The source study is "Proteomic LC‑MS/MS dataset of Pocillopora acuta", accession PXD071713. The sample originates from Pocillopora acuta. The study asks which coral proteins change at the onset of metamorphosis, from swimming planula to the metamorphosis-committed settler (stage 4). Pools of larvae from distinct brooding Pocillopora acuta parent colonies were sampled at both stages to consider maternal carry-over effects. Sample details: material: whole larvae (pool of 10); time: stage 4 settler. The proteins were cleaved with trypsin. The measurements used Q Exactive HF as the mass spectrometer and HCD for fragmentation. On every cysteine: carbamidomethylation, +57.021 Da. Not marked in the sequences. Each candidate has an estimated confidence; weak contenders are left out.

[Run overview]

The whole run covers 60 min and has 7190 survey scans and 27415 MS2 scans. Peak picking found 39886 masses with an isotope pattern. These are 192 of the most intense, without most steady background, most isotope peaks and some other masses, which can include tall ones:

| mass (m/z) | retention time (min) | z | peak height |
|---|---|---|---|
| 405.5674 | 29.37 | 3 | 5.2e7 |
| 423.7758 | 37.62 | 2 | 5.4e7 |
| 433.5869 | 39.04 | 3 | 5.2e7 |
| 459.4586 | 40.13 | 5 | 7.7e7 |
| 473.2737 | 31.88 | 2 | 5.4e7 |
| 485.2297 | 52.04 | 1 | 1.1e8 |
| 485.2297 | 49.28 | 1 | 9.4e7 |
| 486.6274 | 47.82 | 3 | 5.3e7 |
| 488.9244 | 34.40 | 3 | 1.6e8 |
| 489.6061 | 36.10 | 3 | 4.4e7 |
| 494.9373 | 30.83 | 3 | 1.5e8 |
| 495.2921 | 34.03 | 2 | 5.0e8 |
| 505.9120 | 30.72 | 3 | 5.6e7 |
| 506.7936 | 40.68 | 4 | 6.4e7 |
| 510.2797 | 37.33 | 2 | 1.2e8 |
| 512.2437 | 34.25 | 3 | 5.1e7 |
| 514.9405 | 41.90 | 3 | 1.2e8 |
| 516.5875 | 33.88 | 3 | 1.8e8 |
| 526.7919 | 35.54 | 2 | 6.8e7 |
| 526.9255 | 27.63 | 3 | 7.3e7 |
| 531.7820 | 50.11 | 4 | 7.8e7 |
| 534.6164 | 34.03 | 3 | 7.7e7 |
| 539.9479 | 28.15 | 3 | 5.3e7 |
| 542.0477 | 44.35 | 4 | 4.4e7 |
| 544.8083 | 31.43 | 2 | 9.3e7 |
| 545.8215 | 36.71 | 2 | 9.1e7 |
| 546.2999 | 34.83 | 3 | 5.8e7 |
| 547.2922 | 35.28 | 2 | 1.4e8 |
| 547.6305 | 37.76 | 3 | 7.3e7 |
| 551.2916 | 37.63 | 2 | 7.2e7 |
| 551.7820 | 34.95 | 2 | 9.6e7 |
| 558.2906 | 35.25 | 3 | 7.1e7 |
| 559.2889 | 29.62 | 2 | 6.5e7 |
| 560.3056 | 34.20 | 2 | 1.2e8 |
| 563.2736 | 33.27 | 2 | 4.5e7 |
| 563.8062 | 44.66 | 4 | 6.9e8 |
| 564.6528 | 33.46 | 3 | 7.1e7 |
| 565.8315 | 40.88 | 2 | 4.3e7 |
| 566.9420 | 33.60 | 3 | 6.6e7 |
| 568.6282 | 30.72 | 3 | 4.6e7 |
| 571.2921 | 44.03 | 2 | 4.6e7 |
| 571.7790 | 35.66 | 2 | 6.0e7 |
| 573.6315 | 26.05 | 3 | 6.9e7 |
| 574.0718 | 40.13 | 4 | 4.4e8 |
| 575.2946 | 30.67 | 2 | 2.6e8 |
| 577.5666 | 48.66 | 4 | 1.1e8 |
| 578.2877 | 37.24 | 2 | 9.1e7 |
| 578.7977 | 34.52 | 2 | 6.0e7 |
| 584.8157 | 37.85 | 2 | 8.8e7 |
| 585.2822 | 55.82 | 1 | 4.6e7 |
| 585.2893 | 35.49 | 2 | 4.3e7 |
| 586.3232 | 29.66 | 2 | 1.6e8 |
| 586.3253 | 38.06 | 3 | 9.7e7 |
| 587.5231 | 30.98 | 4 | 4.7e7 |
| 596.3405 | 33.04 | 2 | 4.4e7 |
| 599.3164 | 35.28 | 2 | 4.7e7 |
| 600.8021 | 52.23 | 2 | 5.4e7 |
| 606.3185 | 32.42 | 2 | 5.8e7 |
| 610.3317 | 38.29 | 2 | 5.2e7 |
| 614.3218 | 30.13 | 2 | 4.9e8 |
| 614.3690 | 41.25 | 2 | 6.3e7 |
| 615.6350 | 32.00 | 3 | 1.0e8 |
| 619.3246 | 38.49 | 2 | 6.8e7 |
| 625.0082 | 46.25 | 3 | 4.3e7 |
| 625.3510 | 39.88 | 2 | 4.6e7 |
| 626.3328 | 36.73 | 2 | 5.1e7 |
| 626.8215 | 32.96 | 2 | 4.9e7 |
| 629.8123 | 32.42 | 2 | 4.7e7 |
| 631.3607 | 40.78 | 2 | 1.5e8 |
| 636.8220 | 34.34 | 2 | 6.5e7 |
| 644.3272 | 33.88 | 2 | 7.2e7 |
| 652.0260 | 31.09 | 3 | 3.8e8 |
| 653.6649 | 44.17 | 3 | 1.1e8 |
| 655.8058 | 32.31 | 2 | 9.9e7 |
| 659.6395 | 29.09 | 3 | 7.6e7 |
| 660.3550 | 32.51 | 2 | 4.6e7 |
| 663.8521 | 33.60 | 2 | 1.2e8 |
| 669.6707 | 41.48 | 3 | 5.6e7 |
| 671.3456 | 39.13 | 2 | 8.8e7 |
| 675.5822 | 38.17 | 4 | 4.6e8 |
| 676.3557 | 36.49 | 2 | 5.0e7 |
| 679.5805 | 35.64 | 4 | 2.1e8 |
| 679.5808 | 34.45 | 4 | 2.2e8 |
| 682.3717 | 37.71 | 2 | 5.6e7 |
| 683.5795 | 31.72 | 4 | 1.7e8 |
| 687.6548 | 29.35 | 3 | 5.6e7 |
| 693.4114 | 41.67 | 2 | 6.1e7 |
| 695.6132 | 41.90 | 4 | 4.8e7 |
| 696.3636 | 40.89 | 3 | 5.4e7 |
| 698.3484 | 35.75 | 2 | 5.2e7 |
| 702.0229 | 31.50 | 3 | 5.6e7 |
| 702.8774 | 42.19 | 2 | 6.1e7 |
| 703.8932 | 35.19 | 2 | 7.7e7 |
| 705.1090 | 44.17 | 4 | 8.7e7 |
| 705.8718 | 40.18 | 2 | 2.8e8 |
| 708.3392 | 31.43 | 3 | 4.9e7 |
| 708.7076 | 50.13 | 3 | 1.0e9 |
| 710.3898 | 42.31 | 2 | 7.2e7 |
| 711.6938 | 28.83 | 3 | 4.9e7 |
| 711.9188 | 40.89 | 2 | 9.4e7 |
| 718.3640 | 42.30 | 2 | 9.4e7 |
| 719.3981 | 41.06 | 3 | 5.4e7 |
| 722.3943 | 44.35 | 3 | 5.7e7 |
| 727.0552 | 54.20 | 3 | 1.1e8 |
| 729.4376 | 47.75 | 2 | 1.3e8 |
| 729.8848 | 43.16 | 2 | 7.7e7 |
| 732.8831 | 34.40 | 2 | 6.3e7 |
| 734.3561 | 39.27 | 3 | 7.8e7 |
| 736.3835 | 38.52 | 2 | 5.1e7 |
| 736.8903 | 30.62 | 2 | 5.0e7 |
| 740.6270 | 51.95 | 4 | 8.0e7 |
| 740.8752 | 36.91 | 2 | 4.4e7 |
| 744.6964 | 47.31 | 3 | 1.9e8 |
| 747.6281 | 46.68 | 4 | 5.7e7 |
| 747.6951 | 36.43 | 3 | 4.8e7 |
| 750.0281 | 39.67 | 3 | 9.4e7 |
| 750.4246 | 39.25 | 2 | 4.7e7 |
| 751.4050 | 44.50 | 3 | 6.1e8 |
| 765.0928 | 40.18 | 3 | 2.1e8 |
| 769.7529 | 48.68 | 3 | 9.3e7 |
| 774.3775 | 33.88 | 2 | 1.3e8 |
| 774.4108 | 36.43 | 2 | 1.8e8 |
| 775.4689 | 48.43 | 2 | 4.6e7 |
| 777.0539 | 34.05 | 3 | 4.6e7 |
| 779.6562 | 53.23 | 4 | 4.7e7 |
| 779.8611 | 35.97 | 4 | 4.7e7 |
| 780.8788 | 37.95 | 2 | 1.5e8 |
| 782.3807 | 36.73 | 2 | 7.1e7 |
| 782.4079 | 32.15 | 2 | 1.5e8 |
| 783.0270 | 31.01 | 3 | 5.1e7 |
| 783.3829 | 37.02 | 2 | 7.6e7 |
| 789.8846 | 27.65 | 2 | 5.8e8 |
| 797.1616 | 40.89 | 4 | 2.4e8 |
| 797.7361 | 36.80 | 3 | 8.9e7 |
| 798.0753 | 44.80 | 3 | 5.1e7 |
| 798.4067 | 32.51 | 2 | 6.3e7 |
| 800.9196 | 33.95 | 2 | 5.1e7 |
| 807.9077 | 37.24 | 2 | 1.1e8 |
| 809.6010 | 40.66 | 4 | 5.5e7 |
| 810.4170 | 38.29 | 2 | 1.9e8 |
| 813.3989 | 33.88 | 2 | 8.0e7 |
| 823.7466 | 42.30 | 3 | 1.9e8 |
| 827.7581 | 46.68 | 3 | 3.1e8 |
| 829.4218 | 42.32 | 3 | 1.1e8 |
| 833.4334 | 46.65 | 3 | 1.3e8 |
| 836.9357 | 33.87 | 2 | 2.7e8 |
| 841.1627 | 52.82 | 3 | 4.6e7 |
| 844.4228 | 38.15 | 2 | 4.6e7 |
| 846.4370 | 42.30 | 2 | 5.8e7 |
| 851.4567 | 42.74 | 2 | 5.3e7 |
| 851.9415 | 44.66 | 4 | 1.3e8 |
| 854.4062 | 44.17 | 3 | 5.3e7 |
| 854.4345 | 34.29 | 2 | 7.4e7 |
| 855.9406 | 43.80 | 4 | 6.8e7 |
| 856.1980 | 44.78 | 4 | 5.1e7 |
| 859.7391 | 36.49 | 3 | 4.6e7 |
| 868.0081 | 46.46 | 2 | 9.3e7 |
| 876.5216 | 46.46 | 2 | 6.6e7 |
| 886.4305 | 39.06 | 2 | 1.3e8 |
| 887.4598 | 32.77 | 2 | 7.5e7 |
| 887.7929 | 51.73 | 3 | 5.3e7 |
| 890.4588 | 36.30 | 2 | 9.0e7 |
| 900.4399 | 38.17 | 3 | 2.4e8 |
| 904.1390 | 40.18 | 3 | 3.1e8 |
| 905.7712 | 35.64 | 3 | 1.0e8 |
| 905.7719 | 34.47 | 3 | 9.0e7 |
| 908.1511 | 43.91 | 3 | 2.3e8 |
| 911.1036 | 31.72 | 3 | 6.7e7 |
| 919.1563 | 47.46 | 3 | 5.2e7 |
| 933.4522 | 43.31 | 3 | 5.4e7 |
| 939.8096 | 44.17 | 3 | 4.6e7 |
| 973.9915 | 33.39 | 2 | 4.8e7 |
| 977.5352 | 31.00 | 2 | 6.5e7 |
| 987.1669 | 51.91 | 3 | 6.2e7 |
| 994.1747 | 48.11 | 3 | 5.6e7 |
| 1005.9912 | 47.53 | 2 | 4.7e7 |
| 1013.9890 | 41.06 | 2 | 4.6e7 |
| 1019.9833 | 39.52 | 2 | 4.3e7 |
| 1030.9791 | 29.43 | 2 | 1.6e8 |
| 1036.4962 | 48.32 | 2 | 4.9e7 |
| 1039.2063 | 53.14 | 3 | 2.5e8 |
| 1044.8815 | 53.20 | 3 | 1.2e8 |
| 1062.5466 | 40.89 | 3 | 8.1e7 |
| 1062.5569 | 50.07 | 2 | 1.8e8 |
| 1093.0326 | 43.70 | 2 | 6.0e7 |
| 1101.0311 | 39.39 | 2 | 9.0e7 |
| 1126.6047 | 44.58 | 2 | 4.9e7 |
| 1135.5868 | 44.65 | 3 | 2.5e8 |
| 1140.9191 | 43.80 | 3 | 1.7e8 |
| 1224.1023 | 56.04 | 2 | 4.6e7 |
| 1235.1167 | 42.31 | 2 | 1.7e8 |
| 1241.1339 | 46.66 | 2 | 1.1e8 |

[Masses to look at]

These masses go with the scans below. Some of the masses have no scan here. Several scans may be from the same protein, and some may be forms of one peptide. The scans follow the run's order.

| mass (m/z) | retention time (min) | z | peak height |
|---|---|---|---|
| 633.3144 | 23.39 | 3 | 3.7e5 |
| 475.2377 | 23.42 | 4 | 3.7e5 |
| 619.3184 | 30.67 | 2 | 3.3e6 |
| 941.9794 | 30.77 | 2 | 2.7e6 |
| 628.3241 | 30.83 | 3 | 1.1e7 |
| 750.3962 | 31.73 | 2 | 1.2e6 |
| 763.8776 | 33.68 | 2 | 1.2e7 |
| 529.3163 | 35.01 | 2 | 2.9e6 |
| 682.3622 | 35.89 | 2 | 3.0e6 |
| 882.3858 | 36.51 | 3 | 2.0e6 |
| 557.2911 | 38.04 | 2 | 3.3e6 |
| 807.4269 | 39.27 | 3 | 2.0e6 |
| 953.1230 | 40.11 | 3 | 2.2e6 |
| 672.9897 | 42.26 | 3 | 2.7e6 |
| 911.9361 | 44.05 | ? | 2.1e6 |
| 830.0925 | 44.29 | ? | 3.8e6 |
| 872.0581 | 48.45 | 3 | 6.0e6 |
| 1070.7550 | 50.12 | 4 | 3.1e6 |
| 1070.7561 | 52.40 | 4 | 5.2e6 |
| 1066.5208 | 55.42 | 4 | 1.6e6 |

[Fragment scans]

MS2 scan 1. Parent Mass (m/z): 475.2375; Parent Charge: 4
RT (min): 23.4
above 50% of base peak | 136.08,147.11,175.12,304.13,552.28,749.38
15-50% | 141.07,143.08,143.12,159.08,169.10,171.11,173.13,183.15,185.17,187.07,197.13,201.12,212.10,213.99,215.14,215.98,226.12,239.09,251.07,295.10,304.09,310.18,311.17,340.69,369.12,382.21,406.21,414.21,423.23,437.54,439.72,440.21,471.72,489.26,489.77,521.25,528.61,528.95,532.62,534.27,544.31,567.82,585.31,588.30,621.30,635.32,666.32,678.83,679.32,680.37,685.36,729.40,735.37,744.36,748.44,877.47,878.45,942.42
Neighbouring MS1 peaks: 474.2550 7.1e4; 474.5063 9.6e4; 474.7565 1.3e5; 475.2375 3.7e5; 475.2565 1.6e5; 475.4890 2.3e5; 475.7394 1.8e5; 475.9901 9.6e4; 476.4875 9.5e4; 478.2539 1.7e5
Best match: ADINKDSLVDM(+15.99)KEFTR [0.99]
Source protein: EF-hand domain-containing protein (pdam_00011430, A0A3M6URJ8, Pocillopora damicornis)
Assigned peaks: 175.12 = y1 +R, 423.23 = y3 +FT, 552.28 = y4 +E, 680.37 = y5 +K, 340.69 = y5++, 414.21 = y6++ +M(+15.99), 942.42 = y7 +D, 471.72 = y7++, 521.25 = y8++ +V, 621.30 = y10++ +SL, 678.83 = y11++ +D, 187.07 = b2 +AD, 744.36 = b7, 406.21 = y3-NH3, 534.27 = y4-H2O, 382.21 = y6-CH4SO++, 439.72 = y7-CH4SO++, 489.26 = y8-CH4SO++, 159.08 = a2

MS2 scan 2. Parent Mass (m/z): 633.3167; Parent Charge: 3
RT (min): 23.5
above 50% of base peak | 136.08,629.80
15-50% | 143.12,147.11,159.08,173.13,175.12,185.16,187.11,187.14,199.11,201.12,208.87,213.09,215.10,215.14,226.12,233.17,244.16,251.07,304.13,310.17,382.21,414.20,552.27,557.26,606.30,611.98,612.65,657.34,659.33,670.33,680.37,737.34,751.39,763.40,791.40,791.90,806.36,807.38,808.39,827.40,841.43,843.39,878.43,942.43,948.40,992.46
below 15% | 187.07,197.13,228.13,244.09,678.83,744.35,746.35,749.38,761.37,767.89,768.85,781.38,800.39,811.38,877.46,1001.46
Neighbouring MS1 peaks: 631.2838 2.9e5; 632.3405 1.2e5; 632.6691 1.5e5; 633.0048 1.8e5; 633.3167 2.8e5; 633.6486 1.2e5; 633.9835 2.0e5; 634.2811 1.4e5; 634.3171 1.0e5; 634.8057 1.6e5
Same neutral mass as scan 1, at another charge and at about the same time. The peaks in common include that scan's b2, b7, y1, y4, y5, y7 and y11++.
Best match: ADINKDSLVDM(+15.99)KEFTR [0.90]
Source protein: EF-hand domain-containing protein (pdam_00011430, A0A3M6URJ8, Pocillopora damicornis)
Assigned peaks: 175.12 = y1 +R, 552.27 = y4 +EFT, 680.37 = y5 +K, 827.40 = y6 +M(+15.99), 942.43 = y7 +D, 678.83 = y11++, 187.07 = b2 +AD, 414.20 = b4 +IN, 744.35 = b7 +KDS, 878.43 = y7-CH4SO, 159.08 = a2, 611.98 = p-CH4SO+++

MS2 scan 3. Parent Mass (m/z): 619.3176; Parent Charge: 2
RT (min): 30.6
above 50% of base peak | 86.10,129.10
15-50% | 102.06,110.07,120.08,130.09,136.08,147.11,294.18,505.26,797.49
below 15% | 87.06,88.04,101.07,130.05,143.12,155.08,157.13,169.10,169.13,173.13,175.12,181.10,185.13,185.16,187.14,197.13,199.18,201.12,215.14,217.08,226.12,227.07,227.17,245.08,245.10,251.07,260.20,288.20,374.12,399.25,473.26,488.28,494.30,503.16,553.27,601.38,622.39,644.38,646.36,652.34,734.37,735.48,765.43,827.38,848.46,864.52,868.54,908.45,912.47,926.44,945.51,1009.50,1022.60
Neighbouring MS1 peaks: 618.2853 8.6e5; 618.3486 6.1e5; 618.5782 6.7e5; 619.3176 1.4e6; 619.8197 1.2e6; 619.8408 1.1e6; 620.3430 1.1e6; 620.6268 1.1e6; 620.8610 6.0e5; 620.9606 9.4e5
Best match: (+42.01)-SDEELKTVFK [0.99]
Source protein: Tubulin polymerization-promoting protein family member 3 (pdam_00015418, A0A3M6TDR5, Pocillopora damicornis)
Assigned peaks: 147.11 = y1 +K, 294.18 = y2 +F, 494.30 = y4 +TV, 622.39 = y5 +K, 735.48 = y6 +L, 864.52 = y7 +E, 130.05 = b1 +(+42.01)-S, 245.08 = b2 +D, 374.12 = b3 +E, 503.16 = b4 +E, 129.10 = y1-H2O, 130.09 = y1-NH3, 488.28 = y8-H2O++, 227.07 = b2-H2O, 827.38 = b7-H2O, 926.44 = b8-H2O, 102.06 = a1, 217.08 = a2, 173.13 = int. TV-CO, 201.12 = int. TV, 86.10 = immonium L/I, 88.04 = immonium D, 120.08 = immonium F

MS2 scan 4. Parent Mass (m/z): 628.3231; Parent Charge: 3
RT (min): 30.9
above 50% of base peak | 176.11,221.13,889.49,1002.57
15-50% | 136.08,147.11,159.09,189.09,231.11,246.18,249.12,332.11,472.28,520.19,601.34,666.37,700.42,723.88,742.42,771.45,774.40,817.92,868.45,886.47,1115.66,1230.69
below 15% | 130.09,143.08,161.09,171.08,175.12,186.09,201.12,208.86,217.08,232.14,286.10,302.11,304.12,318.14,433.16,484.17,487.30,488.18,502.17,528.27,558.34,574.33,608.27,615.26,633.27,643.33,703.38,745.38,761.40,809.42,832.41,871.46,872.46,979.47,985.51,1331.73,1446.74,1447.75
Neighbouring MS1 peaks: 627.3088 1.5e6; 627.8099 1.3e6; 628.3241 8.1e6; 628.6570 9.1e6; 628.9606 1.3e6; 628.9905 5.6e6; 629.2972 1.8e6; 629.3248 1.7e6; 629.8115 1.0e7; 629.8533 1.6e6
Best match: FTSTDTDIIFNRPEVK [0.99]
Source protein: Tubulin polymerization-promoting protein family member 3 (pdam_00015418, A0A3M6TDR5, Pocillopora damicornis)
Assigned peaks: 147.11 = y1 +K, 246.18 = y2 +V, 472.28 = y4 +PE, 742.42 = y6 +NR, 889.49 = y7 +F, 1002.57 = y8 +I, 1115.66 = y9 +I, 558.34 = y9++, 1230.69 = y10 +D, 1331.73 = y11 +T, 666.37 = y11++, 723.88 = y12++ +D, 774.40 = y13++ +T, 817.92 = y14++ +S, 868.45 = y15++ +T, 249.12 = b2 +FT, 130.09 = y1-NH3, 872.46 = y7-NH3, 809.42 = y14-NH3++, 231.11 = b2-H2O, 318.14 = b3-H2O, 221.13 = a2, 161.09 = int. TS-CO, 171.08 = int. TS-H2O, 189.09 = int. TS, 217.08 = int. TD, 332.11 = int. DTD, 433.16 = int. TDTD

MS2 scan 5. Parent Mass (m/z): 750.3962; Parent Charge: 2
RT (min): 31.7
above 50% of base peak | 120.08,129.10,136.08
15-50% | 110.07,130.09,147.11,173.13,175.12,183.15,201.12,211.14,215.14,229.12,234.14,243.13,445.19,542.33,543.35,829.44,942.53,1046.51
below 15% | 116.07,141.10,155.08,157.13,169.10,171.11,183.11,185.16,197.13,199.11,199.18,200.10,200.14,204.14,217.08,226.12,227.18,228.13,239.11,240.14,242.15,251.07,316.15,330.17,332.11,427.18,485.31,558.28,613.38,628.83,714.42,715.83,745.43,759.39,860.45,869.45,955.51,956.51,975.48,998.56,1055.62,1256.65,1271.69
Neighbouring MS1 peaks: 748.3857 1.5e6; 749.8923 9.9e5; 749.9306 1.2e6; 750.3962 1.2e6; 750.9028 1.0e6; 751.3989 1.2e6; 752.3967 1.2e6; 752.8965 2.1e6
Best match: IDSELLDTAGPQLK [0.90]
Source protein: Glyoxylate reductase/hydroxypyruvate reductase (pdam_00007961, A0A3M6UFC4, Pocillopora damicornis)
Assigned peaks: 147.11 = y1 +K, 485.31 = y4 +PQL, 542.33 = y5 +G, 714.42 = y7 +TA, 829.44 = y8 +D, 942.53 = y9 +L, 1055.62 = y10 +L, 1271.69 = y12 +SE, 229.12 = b2 +ID, 316.15 = b3 +S, 445.19 = b4 +E, 558.28 = b5 +L, 129.10 = y1-H2O, 130.09 = y1-NH3, 427.18 = b4-H2O, 201.12 = a2, 226.12 = int. AGP, 330.17 = int. SEL, 332.11 = int. DSE

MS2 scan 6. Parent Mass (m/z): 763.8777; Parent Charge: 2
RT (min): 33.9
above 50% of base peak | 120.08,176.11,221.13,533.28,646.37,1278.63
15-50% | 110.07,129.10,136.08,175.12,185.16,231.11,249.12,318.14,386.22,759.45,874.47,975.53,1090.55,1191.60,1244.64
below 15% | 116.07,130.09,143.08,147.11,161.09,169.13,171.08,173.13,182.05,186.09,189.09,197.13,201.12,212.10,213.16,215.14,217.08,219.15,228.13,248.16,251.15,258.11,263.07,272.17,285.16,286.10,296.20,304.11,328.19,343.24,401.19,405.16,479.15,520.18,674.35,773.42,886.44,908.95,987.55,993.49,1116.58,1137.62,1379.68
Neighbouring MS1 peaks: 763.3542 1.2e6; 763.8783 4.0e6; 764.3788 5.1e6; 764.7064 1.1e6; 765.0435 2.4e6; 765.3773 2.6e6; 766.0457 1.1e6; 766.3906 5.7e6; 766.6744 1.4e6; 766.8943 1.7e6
Compared with scan 4, this peptide measures about 356.21 Da lighter. The peaks in common include that scan's b2. Moved by the same mass: scan 4's y4 to 116.07 (y1 here), y6 to 386.22 (y3 here), y7 to 533.28 (y4 here), y8 to 646.37 (y5 here), y9 to 759.45 (y6 here).
Best match: FTSTDTDIIFNRP [0.99]
Source protein: Tubulin polymerization-promoting protein family member 3 (pdam_00015418, A0A3M6TDR5, Pocillopora damicornis)
Assigned peaks: 116.07 = y1 +P, 272.17 = y2 +R, 386.22 = y3 +N, 533.28 = y4 +F, 646.37 = y5 +I, 759.45 = y6 +I, 874.47 = y7 +D, 975.53 = y8 +T, 1090.55 = y9 +D, 1191.60 = y10 +T, 1278.63 = y11 +S, 1379.68 = y12 +T, 249.12 = b2 +FT, 231.11 = b2-H2O, 318.14 = b3-H2O, 221.13 = a2, 161.09 = int. TS-CO, 171.08 = int. TS-H2O, 189.09 = int. TS, 217.08 = int. TD, 286.10 = int. STD-H2O, 304.11 = int. STD, 405.16 = int. TSTD, 120.08 = immonium F

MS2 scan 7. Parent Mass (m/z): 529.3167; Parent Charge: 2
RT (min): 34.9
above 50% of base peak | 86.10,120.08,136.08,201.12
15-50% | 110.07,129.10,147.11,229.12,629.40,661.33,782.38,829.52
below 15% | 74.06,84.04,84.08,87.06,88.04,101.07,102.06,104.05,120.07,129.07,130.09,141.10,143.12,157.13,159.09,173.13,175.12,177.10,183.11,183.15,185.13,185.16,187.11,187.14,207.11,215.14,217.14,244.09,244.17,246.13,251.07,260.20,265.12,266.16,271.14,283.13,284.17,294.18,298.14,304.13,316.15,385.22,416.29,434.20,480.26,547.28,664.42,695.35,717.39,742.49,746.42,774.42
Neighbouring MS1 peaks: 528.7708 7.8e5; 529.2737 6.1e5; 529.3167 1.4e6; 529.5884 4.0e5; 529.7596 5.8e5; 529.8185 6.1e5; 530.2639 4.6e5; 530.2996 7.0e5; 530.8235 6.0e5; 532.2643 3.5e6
Best match: DLSIVNGVIK [0.99]
Source protein: Uncharacterized protein (pdam_00013944, A0A3M6U8I5, Pocillopora damicornis)
Assigned peaks: 147.11 = y1 +K, 260.20 = y2 +I, 416.29 = y4 +GV, 629.40 = y6 +VN, 742.49 = y7 +I, 829.52 = y8 +S, 229.12 = b2 +DL, 316.15 = b3 +S, 129.10 = y1-H2O, 130.09 = y1-NH3, 298.14 = b3-H2O, 88.04 = a1, 201.12 = a2, 271.14 = int. VNG, 84.08 = immonium K-NH3, 86.10 = immonium L/I, 87.06 = immonium N

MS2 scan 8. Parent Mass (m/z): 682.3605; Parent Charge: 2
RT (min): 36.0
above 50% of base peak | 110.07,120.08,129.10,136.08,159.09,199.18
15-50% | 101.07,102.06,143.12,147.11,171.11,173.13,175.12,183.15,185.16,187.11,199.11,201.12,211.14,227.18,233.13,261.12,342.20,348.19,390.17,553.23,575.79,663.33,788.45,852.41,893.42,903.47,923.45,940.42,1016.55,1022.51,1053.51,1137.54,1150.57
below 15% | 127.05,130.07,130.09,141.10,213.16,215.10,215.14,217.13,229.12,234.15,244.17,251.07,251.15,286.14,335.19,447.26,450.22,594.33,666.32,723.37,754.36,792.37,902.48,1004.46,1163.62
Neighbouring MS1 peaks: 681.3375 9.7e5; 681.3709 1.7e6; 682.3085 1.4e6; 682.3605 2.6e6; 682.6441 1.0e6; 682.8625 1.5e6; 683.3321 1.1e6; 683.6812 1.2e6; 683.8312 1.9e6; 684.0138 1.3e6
Best match: LIDVAEEFVNSK [0.99]
Source protein: non-specific serine/threonine protein kinase (pdam_00004023, A0A3M6TDY6, Pocillopora damicornis)
Assigned peaks: 147.11 = y1 +K, 234.15 = y2 +S, 348.19 = y3 +N, 447.26 = y4 +V, 594.33 = y5 +F, 723.37 = y6 +E, 852.41 = y7 +E, 923.45 = y8 +A, 1022.51 = y9 +V, 1137.54 = y10 +D, 227.18 = b2 +LI, 342.20 = b3 +D, 129.10 = y1-H2O, 130.09 = y1-NH3, 199.18 = a2, 286.14 = int. DVA, 102.06 = immonium E, 120.08 = immonium F

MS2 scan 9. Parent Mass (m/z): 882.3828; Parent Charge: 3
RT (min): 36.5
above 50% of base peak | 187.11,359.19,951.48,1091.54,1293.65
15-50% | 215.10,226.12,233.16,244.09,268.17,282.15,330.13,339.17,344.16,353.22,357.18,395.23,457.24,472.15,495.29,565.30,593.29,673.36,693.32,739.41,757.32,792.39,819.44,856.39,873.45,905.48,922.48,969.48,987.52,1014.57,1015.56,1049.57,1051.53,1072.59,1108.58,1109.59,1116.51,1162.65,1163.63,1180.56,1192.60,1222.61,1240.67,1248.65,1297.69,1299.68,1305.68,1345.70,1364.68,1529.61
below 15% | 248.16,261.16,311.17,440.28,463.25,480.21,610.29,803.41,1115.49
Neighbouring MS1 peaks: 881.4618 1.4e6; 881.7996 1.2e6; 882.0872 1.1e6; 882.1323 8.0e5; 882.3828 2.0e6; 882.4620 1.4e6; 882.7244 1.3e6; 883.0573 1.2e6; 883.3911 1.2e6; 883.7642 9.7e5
Best match: DVDADNSGHIDFNEFLVM(+15.99)M(+15.99)SQTK [0.90]
Source protein: EF-hand domain-containing protein (pdam_00011430, A0A3M6URJ8, Pocillopora damicornis)
Assigned peaks: 248.16 = y2 +TK, 463.25 = y4 +SQ, 610.29 = y5 +M(+15.99), 757.32 = y6 +M(+15.99), 856.39 = y7 +V, 969.48 = y8 +L, 215.10 = b2 +DV, 330.13 = b3 +D, 1529.61 = b14, 359.19 = y3-NH3, 693.32 = y6-CH4SO, 792.39 = y7-CH4SO, 905.48 = y8-CH4SO, 187.11 = a2

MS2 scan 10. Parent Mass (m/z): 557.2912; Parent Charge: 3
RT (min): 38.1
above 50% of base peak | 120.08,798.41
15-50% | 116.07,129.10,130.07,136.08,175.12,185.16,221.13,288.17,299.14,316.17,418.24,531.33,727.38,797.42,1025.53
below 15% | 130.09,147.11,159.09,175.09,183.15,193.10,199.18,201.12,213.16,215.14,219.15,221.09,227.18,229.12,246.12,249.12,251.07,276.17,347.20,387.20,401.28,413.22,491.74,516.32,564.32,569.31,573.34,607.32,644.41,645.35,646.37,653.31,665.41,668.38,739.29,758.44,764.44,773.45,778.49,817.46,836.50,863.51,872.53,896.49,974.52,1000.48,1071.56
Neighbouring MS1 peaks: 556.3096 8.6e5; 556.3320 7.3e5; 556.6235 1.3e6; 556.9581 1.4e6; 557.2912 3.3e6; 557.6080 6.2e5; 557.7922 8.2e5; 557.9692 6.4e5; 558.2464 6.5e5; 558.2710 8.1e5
Best match: LGQNPSPSELEDLIR selected as M+2 [0.90]
Source protein: EF-hand domain-containing protein (pdam_00011430, A0A3M6URJ8, Pocillopora damicornis)
Assigned peaks: 175.12 = y1 +R, 401.28 = y3 +LI, 516.32 = y4 +D, 645.35 = y5 +E, 758.44 = y6 +L, 974.52 = y8 +SE, 1071.56 = y9 +P, 413.22 = b4

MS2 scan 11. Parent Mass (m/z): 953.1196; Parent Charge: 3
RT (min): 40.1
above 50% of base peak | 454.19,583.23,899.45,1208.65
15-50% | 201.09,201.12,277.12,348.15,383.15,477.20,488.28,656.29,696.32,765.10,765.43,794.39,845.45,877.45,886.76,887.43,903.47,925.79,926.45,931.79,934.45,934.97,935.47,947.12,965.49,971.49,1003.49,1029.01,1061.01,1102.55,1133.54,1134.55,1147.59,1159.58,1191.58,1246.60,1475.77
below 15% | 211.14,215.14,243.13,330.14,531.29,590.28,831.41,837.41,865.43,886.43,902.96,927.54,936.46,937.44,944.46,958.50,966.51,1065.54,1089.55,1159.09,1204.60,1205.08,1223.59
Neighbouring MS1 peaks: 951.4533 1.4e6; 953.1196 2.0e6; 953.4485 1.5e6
Best match: EAFELFDHDGSGFITTDEIGVVM(+15.99)RR [0.90]
Source protein: EF-hand domain-containing protein (pdam_00011430, A0A3M6URJ8, Pocillopora damicornis)
Assigned peaks: 488.28 = y8++, 877.45 = y16++, 934.97 = y17++ +D, 1003.49 = y18++ +H, 1061.01 = y19++ +D, 1134.55 = y20++ +F, 837.41 = y22+++ +EL, 886.43 = y23+++ +F, 201.09 = b2 +EA, 348.15 = b3 +F, 477.20 = b4 +E, 590.28 = b5 +L, 958.50 = y8-NH3, 845.45 = y16-CH4SO++, 926.45 = y17-NH3++, 971.49 = y18-CH4SO++, 1029.01 = y19-CH4SO++, 1246.60 = y22-H2O++, 330.14 = b3-H2O, 931.79 = p-CH4SO+++, 947.12 = p-H2O+++, 935.47 = y17++ 13C

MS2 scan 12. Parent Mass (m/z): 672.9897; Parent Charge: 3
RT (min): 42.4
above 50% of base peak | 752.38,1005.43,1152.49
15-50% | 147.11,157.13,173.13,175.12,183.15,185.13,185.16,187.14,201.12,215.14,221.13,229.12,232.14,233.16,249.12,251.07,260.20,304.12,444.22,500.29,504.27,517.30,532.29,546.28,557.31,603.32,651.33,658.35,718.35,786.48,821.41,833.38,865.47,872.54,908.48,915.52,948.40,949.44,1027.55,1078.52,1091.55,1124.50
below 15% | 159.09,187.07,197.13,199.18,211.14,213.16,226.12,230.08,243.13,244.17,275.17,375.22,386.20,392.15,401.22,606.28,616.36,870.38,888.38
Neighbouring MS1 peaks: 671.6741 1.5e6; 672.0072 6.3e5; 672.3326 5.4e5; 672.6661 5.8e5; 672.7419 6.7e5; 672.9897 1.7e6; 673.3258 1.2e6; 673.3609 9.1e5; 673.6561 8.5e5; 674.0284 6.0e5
Best match: RLFDADDDGFITFEDLK [0.99]
Source protein: EF-hand domain-containing protein (pdam_00011430, A0A3M6URJ8, Pocillopora damicornis)
Assigned peaks: 147.11 = y1 +K, 260.20 = y2 +L, 375.22 = y3 +D, 504.27 = y4 +E, 651.33 = y5 +F, 752.38 = y6 +T, 865.47 = y7 +I, 532.29 = b4, 603.32 = b5 +A, 718.35 = b6 +D, 833.38 = b7 +D, 948.40 = b8 +D, 1005.43 = b9 +G, 1152.49 = b10 +F, 870.38 = b15-H2O++, 1124.50 = a10, 392.15 = int. FED

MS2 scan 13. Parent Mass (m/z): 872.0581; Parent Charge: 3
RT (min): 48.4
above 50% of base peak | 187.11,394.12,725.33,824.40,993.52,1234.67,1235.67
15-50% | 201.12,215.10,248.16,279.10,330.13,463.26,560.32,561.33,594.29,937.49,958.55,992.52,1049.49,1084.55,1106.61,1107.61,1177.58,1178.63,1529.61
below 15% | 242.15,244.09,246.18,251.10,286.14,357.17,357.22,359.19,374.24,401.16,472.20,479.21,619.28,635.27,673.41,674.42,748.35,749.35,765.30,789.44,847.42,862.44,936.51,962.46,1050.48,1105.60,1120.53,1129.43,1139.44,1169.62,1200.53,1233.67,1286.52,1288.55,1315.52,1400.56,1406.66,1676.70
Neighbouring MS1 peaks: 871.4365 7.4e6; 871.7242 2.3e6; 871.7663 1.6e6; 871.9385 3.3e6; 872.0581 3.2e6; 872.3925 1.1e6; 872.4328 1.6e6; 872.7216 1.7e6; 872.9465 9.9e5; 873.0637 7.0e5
Best match: DVDADNSGHIDFNEFLVMMSQTK selected as M+1 [0.99]
Source protein: EF-hand domain-containing protein (pdam_00011430, A0A3M6URJ8, Pocillopora damicornis)
Assigned peaks: 248.16 = y2 +TK, 463.26 = y4 +SQ, 594.29 = y5 +M, 725.33 = y6 +M, 824.40 = y7 +V, 937.49 = y8 +L, 1084.55 = y9 +F, 1049.49 = y18++, 215.10 = b2 +DV, 330.13 = b3 +D, 401.16 = b4 +A, 1139.44 = b11, 1286.52 = b12 +F, 1400.56 = b13 +N, 1529.61 = b14 +E, 765.30 = b14++, 1676.70 = b15 +F, 359.19 = y3-NH3, 187.11 = a2, 286.14 = int. VDA

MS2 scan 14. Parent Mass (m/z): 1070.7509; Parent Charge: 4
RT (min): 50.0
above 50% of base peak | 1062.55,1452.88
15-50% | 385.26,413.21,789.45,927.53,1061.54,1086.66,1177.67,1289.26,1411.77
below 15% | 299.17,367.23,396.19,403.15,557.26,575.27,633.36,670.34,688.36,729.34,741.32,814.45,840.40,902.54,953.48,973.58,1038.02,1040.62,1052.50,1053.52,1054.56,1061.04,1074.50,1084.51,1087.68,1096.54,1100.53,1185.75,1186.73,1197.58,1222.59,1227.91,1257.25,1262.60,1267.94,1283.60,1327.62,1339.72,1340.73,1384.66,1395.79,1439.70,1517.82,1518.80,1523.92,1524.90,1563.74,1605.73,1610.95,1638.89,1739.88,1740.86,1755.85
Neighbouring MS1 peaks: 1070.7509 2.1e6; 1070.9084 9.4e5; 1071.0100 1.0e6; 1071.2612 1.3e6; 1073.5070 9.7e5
Best match: LGQNPSPSELEDLIRDVDADNSGHIDFNEFLVMM(+15.99)SQTK selected as M+2 [0.25]; or LGQNPSPSELEDLIRDVDADNSGHIDFNEFLVM(+15.99)MSQTK selected as M+2 [0.20]; or LGQNPSPSELEDLIRDVDADN(+0.98)SGHIDFNEFLVMM(+15.99)SQTK selected as M+1 [0.15]
Source protein: EF-hand domain-containing protein (pdam_00011430, A0A3M6URJ8, Pocillopora damicornis), if the peptide is right
Assigned peaks for the first candidate: 741.32 = y6, 840.40 = y7 +V, 953.48 = y8 +L, 1100.53 = y9 +F, 1605.73 = y13, 1563.74 = y27++, 1227.91 = y32+++, 1289.26 = y34+++ +PS, 299.17 = b3 +LGQ, 413.21 = b4 +N, 396.19 = b4-NH3, 1074.50 = b20-NH3++

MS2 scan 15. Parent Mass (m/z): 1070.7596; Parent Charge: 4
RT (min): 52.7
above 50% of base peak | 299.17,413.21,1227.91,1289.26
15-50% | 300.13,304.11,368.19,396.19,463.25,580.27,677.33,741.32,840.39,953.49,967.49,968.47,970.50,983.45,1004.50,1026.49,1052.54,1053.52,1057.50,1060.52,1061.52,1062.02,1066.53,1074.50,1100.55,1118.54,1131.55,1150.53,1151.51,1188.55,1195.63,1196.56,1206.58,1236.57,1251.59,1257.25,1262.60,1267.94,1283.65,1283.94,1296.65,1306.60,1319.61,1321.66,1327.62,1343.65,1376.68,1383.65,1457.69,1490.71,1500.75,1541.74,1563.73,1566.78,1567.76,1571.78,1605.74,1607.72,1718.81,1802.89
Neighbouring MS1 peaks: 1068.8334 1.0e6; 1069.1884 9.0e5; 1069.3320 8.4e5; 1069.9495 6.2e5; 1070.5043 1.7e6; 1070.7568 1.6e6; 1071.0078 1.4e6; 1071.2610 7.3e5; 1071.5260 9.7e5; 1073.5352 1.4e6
Best match: LGQNPSPSELEDLIRDVDADNSGHIDFNEFLVMM(+15.99)SQTK selected as M+2 [0.50]; or LGQNPSPSELEDLIRDVDADNSGHIDFNEFLVM(+15.99)MSQTK selected as M+2 [0.40]
Source protein: EF-hand domain-containing protein (pdam_00011430, A0A3M6URJ8, Pocillopora damicornis)
Assigned peaks for the first candidate: 463.25 = y4, 741.32 = y6 +MM(+15.99), 840.39 = y7 +V, 953.49 = y8 +L, 1100.55 = y9 +F, 1343.65 = y11 +NE, 1490.71 = y12 +F, 1605.74 = y13 +D, 1718.81 = y14 +I, 1057.50 = y18++, 1150.53 = y20++ +AD, 1004.50 = y26+++, 1563.73 = y27++ +D, 1227.91 = y32+++, 1289.26 = y34+++ +PS, 299.17 = b3 +LGQ, 413.21 = b4 +N, 1541.74 = y13-CH4SO, 396.19 = b4-NH3, 580.27 = b6-NH3, 677.33 = b7-NH3, 1074.50 = b20-NH3++, 1131.55 = b21-NH3++, 300.13 = int. GQN

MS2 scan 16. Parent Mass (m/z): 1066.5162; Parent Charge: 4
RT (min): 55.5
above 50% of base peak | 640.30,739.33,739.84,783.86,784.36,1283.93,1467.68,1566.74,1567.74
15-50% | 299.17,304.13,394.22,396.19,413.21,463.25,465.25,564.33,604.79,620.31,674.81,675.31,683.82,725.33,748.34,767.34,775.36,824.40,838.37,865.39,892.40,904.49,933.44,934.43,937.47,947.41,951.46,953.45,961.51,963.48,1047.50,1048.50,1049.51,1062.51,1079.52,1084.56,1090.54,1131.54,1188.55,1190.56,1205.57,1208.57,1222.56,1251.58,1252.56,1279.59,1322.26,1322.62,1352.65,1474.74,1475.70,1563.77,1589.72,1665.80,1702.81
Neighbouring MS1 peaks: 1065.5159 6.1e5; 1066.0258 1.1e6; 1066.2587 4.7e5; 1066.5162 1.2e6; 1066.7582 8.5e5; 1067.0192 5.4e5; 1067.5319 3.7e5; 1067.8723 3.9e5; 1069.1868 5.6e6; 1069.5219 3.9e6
Best match: LGQNPSPSELEDLIRDVDADNSGHIDFNEFLVMMSQTK selected as M+1 [0.80]; or LGQNPSPSELEDLIRDVDADN(+0.98)SGHIDFNEFLVMMSQTK [0.10]
Source protein: EF-hand domain-containing protein (pdam_00011430, A0A3M6URJ8, Pocillopora damicornis)
Assigned peaks for the first candidate: 463.25 = y4, 725.33 = y6 +MM, 824.40 = y7 +V, 937.47 = y8 +L, 1084.56 = y9 +F, 1589.72 = y13, 1702.81 = y14 +I, 1049.51 = y18++, 1222.56 = y32+++, 1251.58 = y33+++ +S, 1283.93 = y34+++ +P, 299.17 = b3 +LGQ, 413.21 = b4 +N, 396.19 = b4-NH3, 1131.54 = b21-NH3++

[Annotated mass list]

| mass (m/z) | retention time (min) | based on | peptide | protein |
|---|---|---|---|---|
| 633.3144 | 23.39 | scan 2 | ADINKDSLVDM(+15.99)KEFTR | EF-hand domain-containing protein (A0A3M6URJ8) |
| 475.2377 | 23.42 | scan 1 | ADINKDSLVDM(+15.99)KEFTR | EF-hand domain-containing protein (A0A3M6URJ8) |
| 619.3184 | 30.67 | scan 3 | (+42.01)-SDEELKTVFK | Tubulin polymerization-promoting protein family member 3 (A0A3M6TDR5) |
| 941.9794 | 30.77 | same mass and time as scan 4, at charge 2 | FTSTDTDIIFNRPEVK | Tubulin polymerization-promoting protein family member 3 (A0A3M6TDR5) |
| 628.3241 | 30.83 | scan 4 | FTSTDTDIIFNRPEVK | Tubulin polymerization-promoting protein family member 3 (A0A3M6TDR5) |
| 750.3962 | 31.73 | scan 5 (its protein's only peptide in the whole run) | IDSELLDTAGPQLK | Glyoxylate reductase/hydroxypyruvate reductase (A0A3M6UFC4) (rests on one peptide) |
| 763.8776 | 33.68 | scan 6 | FTSTDTDIIFNRP | Tubulin polymerization-promoting protein family member 3 (A0A3M6TDR5) |
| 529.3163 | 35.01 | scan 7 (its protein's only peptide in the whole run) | DLSIVNGVIK | Uncharacterized protein (A0A3M6U8I5) (rests on one peptide) |
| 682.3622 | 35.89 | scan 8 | LIDVAEEFVNSK | non-specific serine/threonine protein kinase (A0A3M6TDY6) |
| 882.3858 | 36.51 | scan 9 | DVDADNSGHIDFNEFLVM(+15.99)M(+15.99)SQTK | EF-hand domain-containing protein (A0A3M6URJ8) |
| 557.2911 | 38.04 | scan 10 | LGQNPSPSELEDLIR selected as M+2 | EF-hand domain-containing protein (A0A3M6URJ8) |
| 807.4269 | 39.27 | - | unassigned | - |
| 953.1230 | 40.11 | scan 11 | EAFELFDHDGSGFITTDEIGVVM(+15.99)RR | EF-hand domain-containing protein (A0A3M6URJ8) |
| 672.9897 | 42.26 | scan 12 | RLFDADDDGFITFEDLK | EF-hand domain-containing protein (A0A3M6URJ8) |
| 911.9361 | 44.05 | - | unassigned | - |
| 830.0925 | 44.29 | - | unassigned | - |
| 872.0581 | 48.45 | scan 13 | DVDADNSGHIDFNEFLVMMSQTK selected as M+1 | EF-hand domain-containing protein (A0A3M6URJ8) |
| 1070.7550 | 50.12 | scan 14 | LGQNPSPSELEDLIRDVDADNSGHIDFNEFLVMM(+15.99)SQTK selected as M+2 (only a guess) | EF-hand domain-containing protein (A0A3M6URJ8), if the peptide is right |
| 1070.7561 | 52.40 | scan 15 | LGQNPSPSELEDLIRDVDADNSGHIDFNEFLVMM(+15.99)SQTK selected as M+2 (site uncertain) | EF-hand domain-containing protein (A0A3M6URJ8) |
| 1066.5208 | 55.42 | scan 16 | LGQNPSPSELEDLIRDVDADNSGHIDFNEFLVMMSQTK selected as M+1 (uncertain) | EF-hand domain-containing protein (A0A3M6URJ8) |

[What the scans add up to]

- Scans 1, 2, 9, 10, 11, 12, 13, 15 and 16: 6 peptides of EF-hand domain-containing protein (pdam_00011430, A0A3M6URJ8, Pocillopora damicornis). These scans cover residues 63-125, 138-154 and 176-191 of its 312 residues. Scan 14 may belong here too.
- Scans 3, 4 and 6: 3 peptides of Tubulin polymerization-promoting protein family member 3 (pdam_00015418, A0A3M6TDR5, Pocillopora damicornis). These scans cover residues 2-11 and 46-61 of its 172 residues.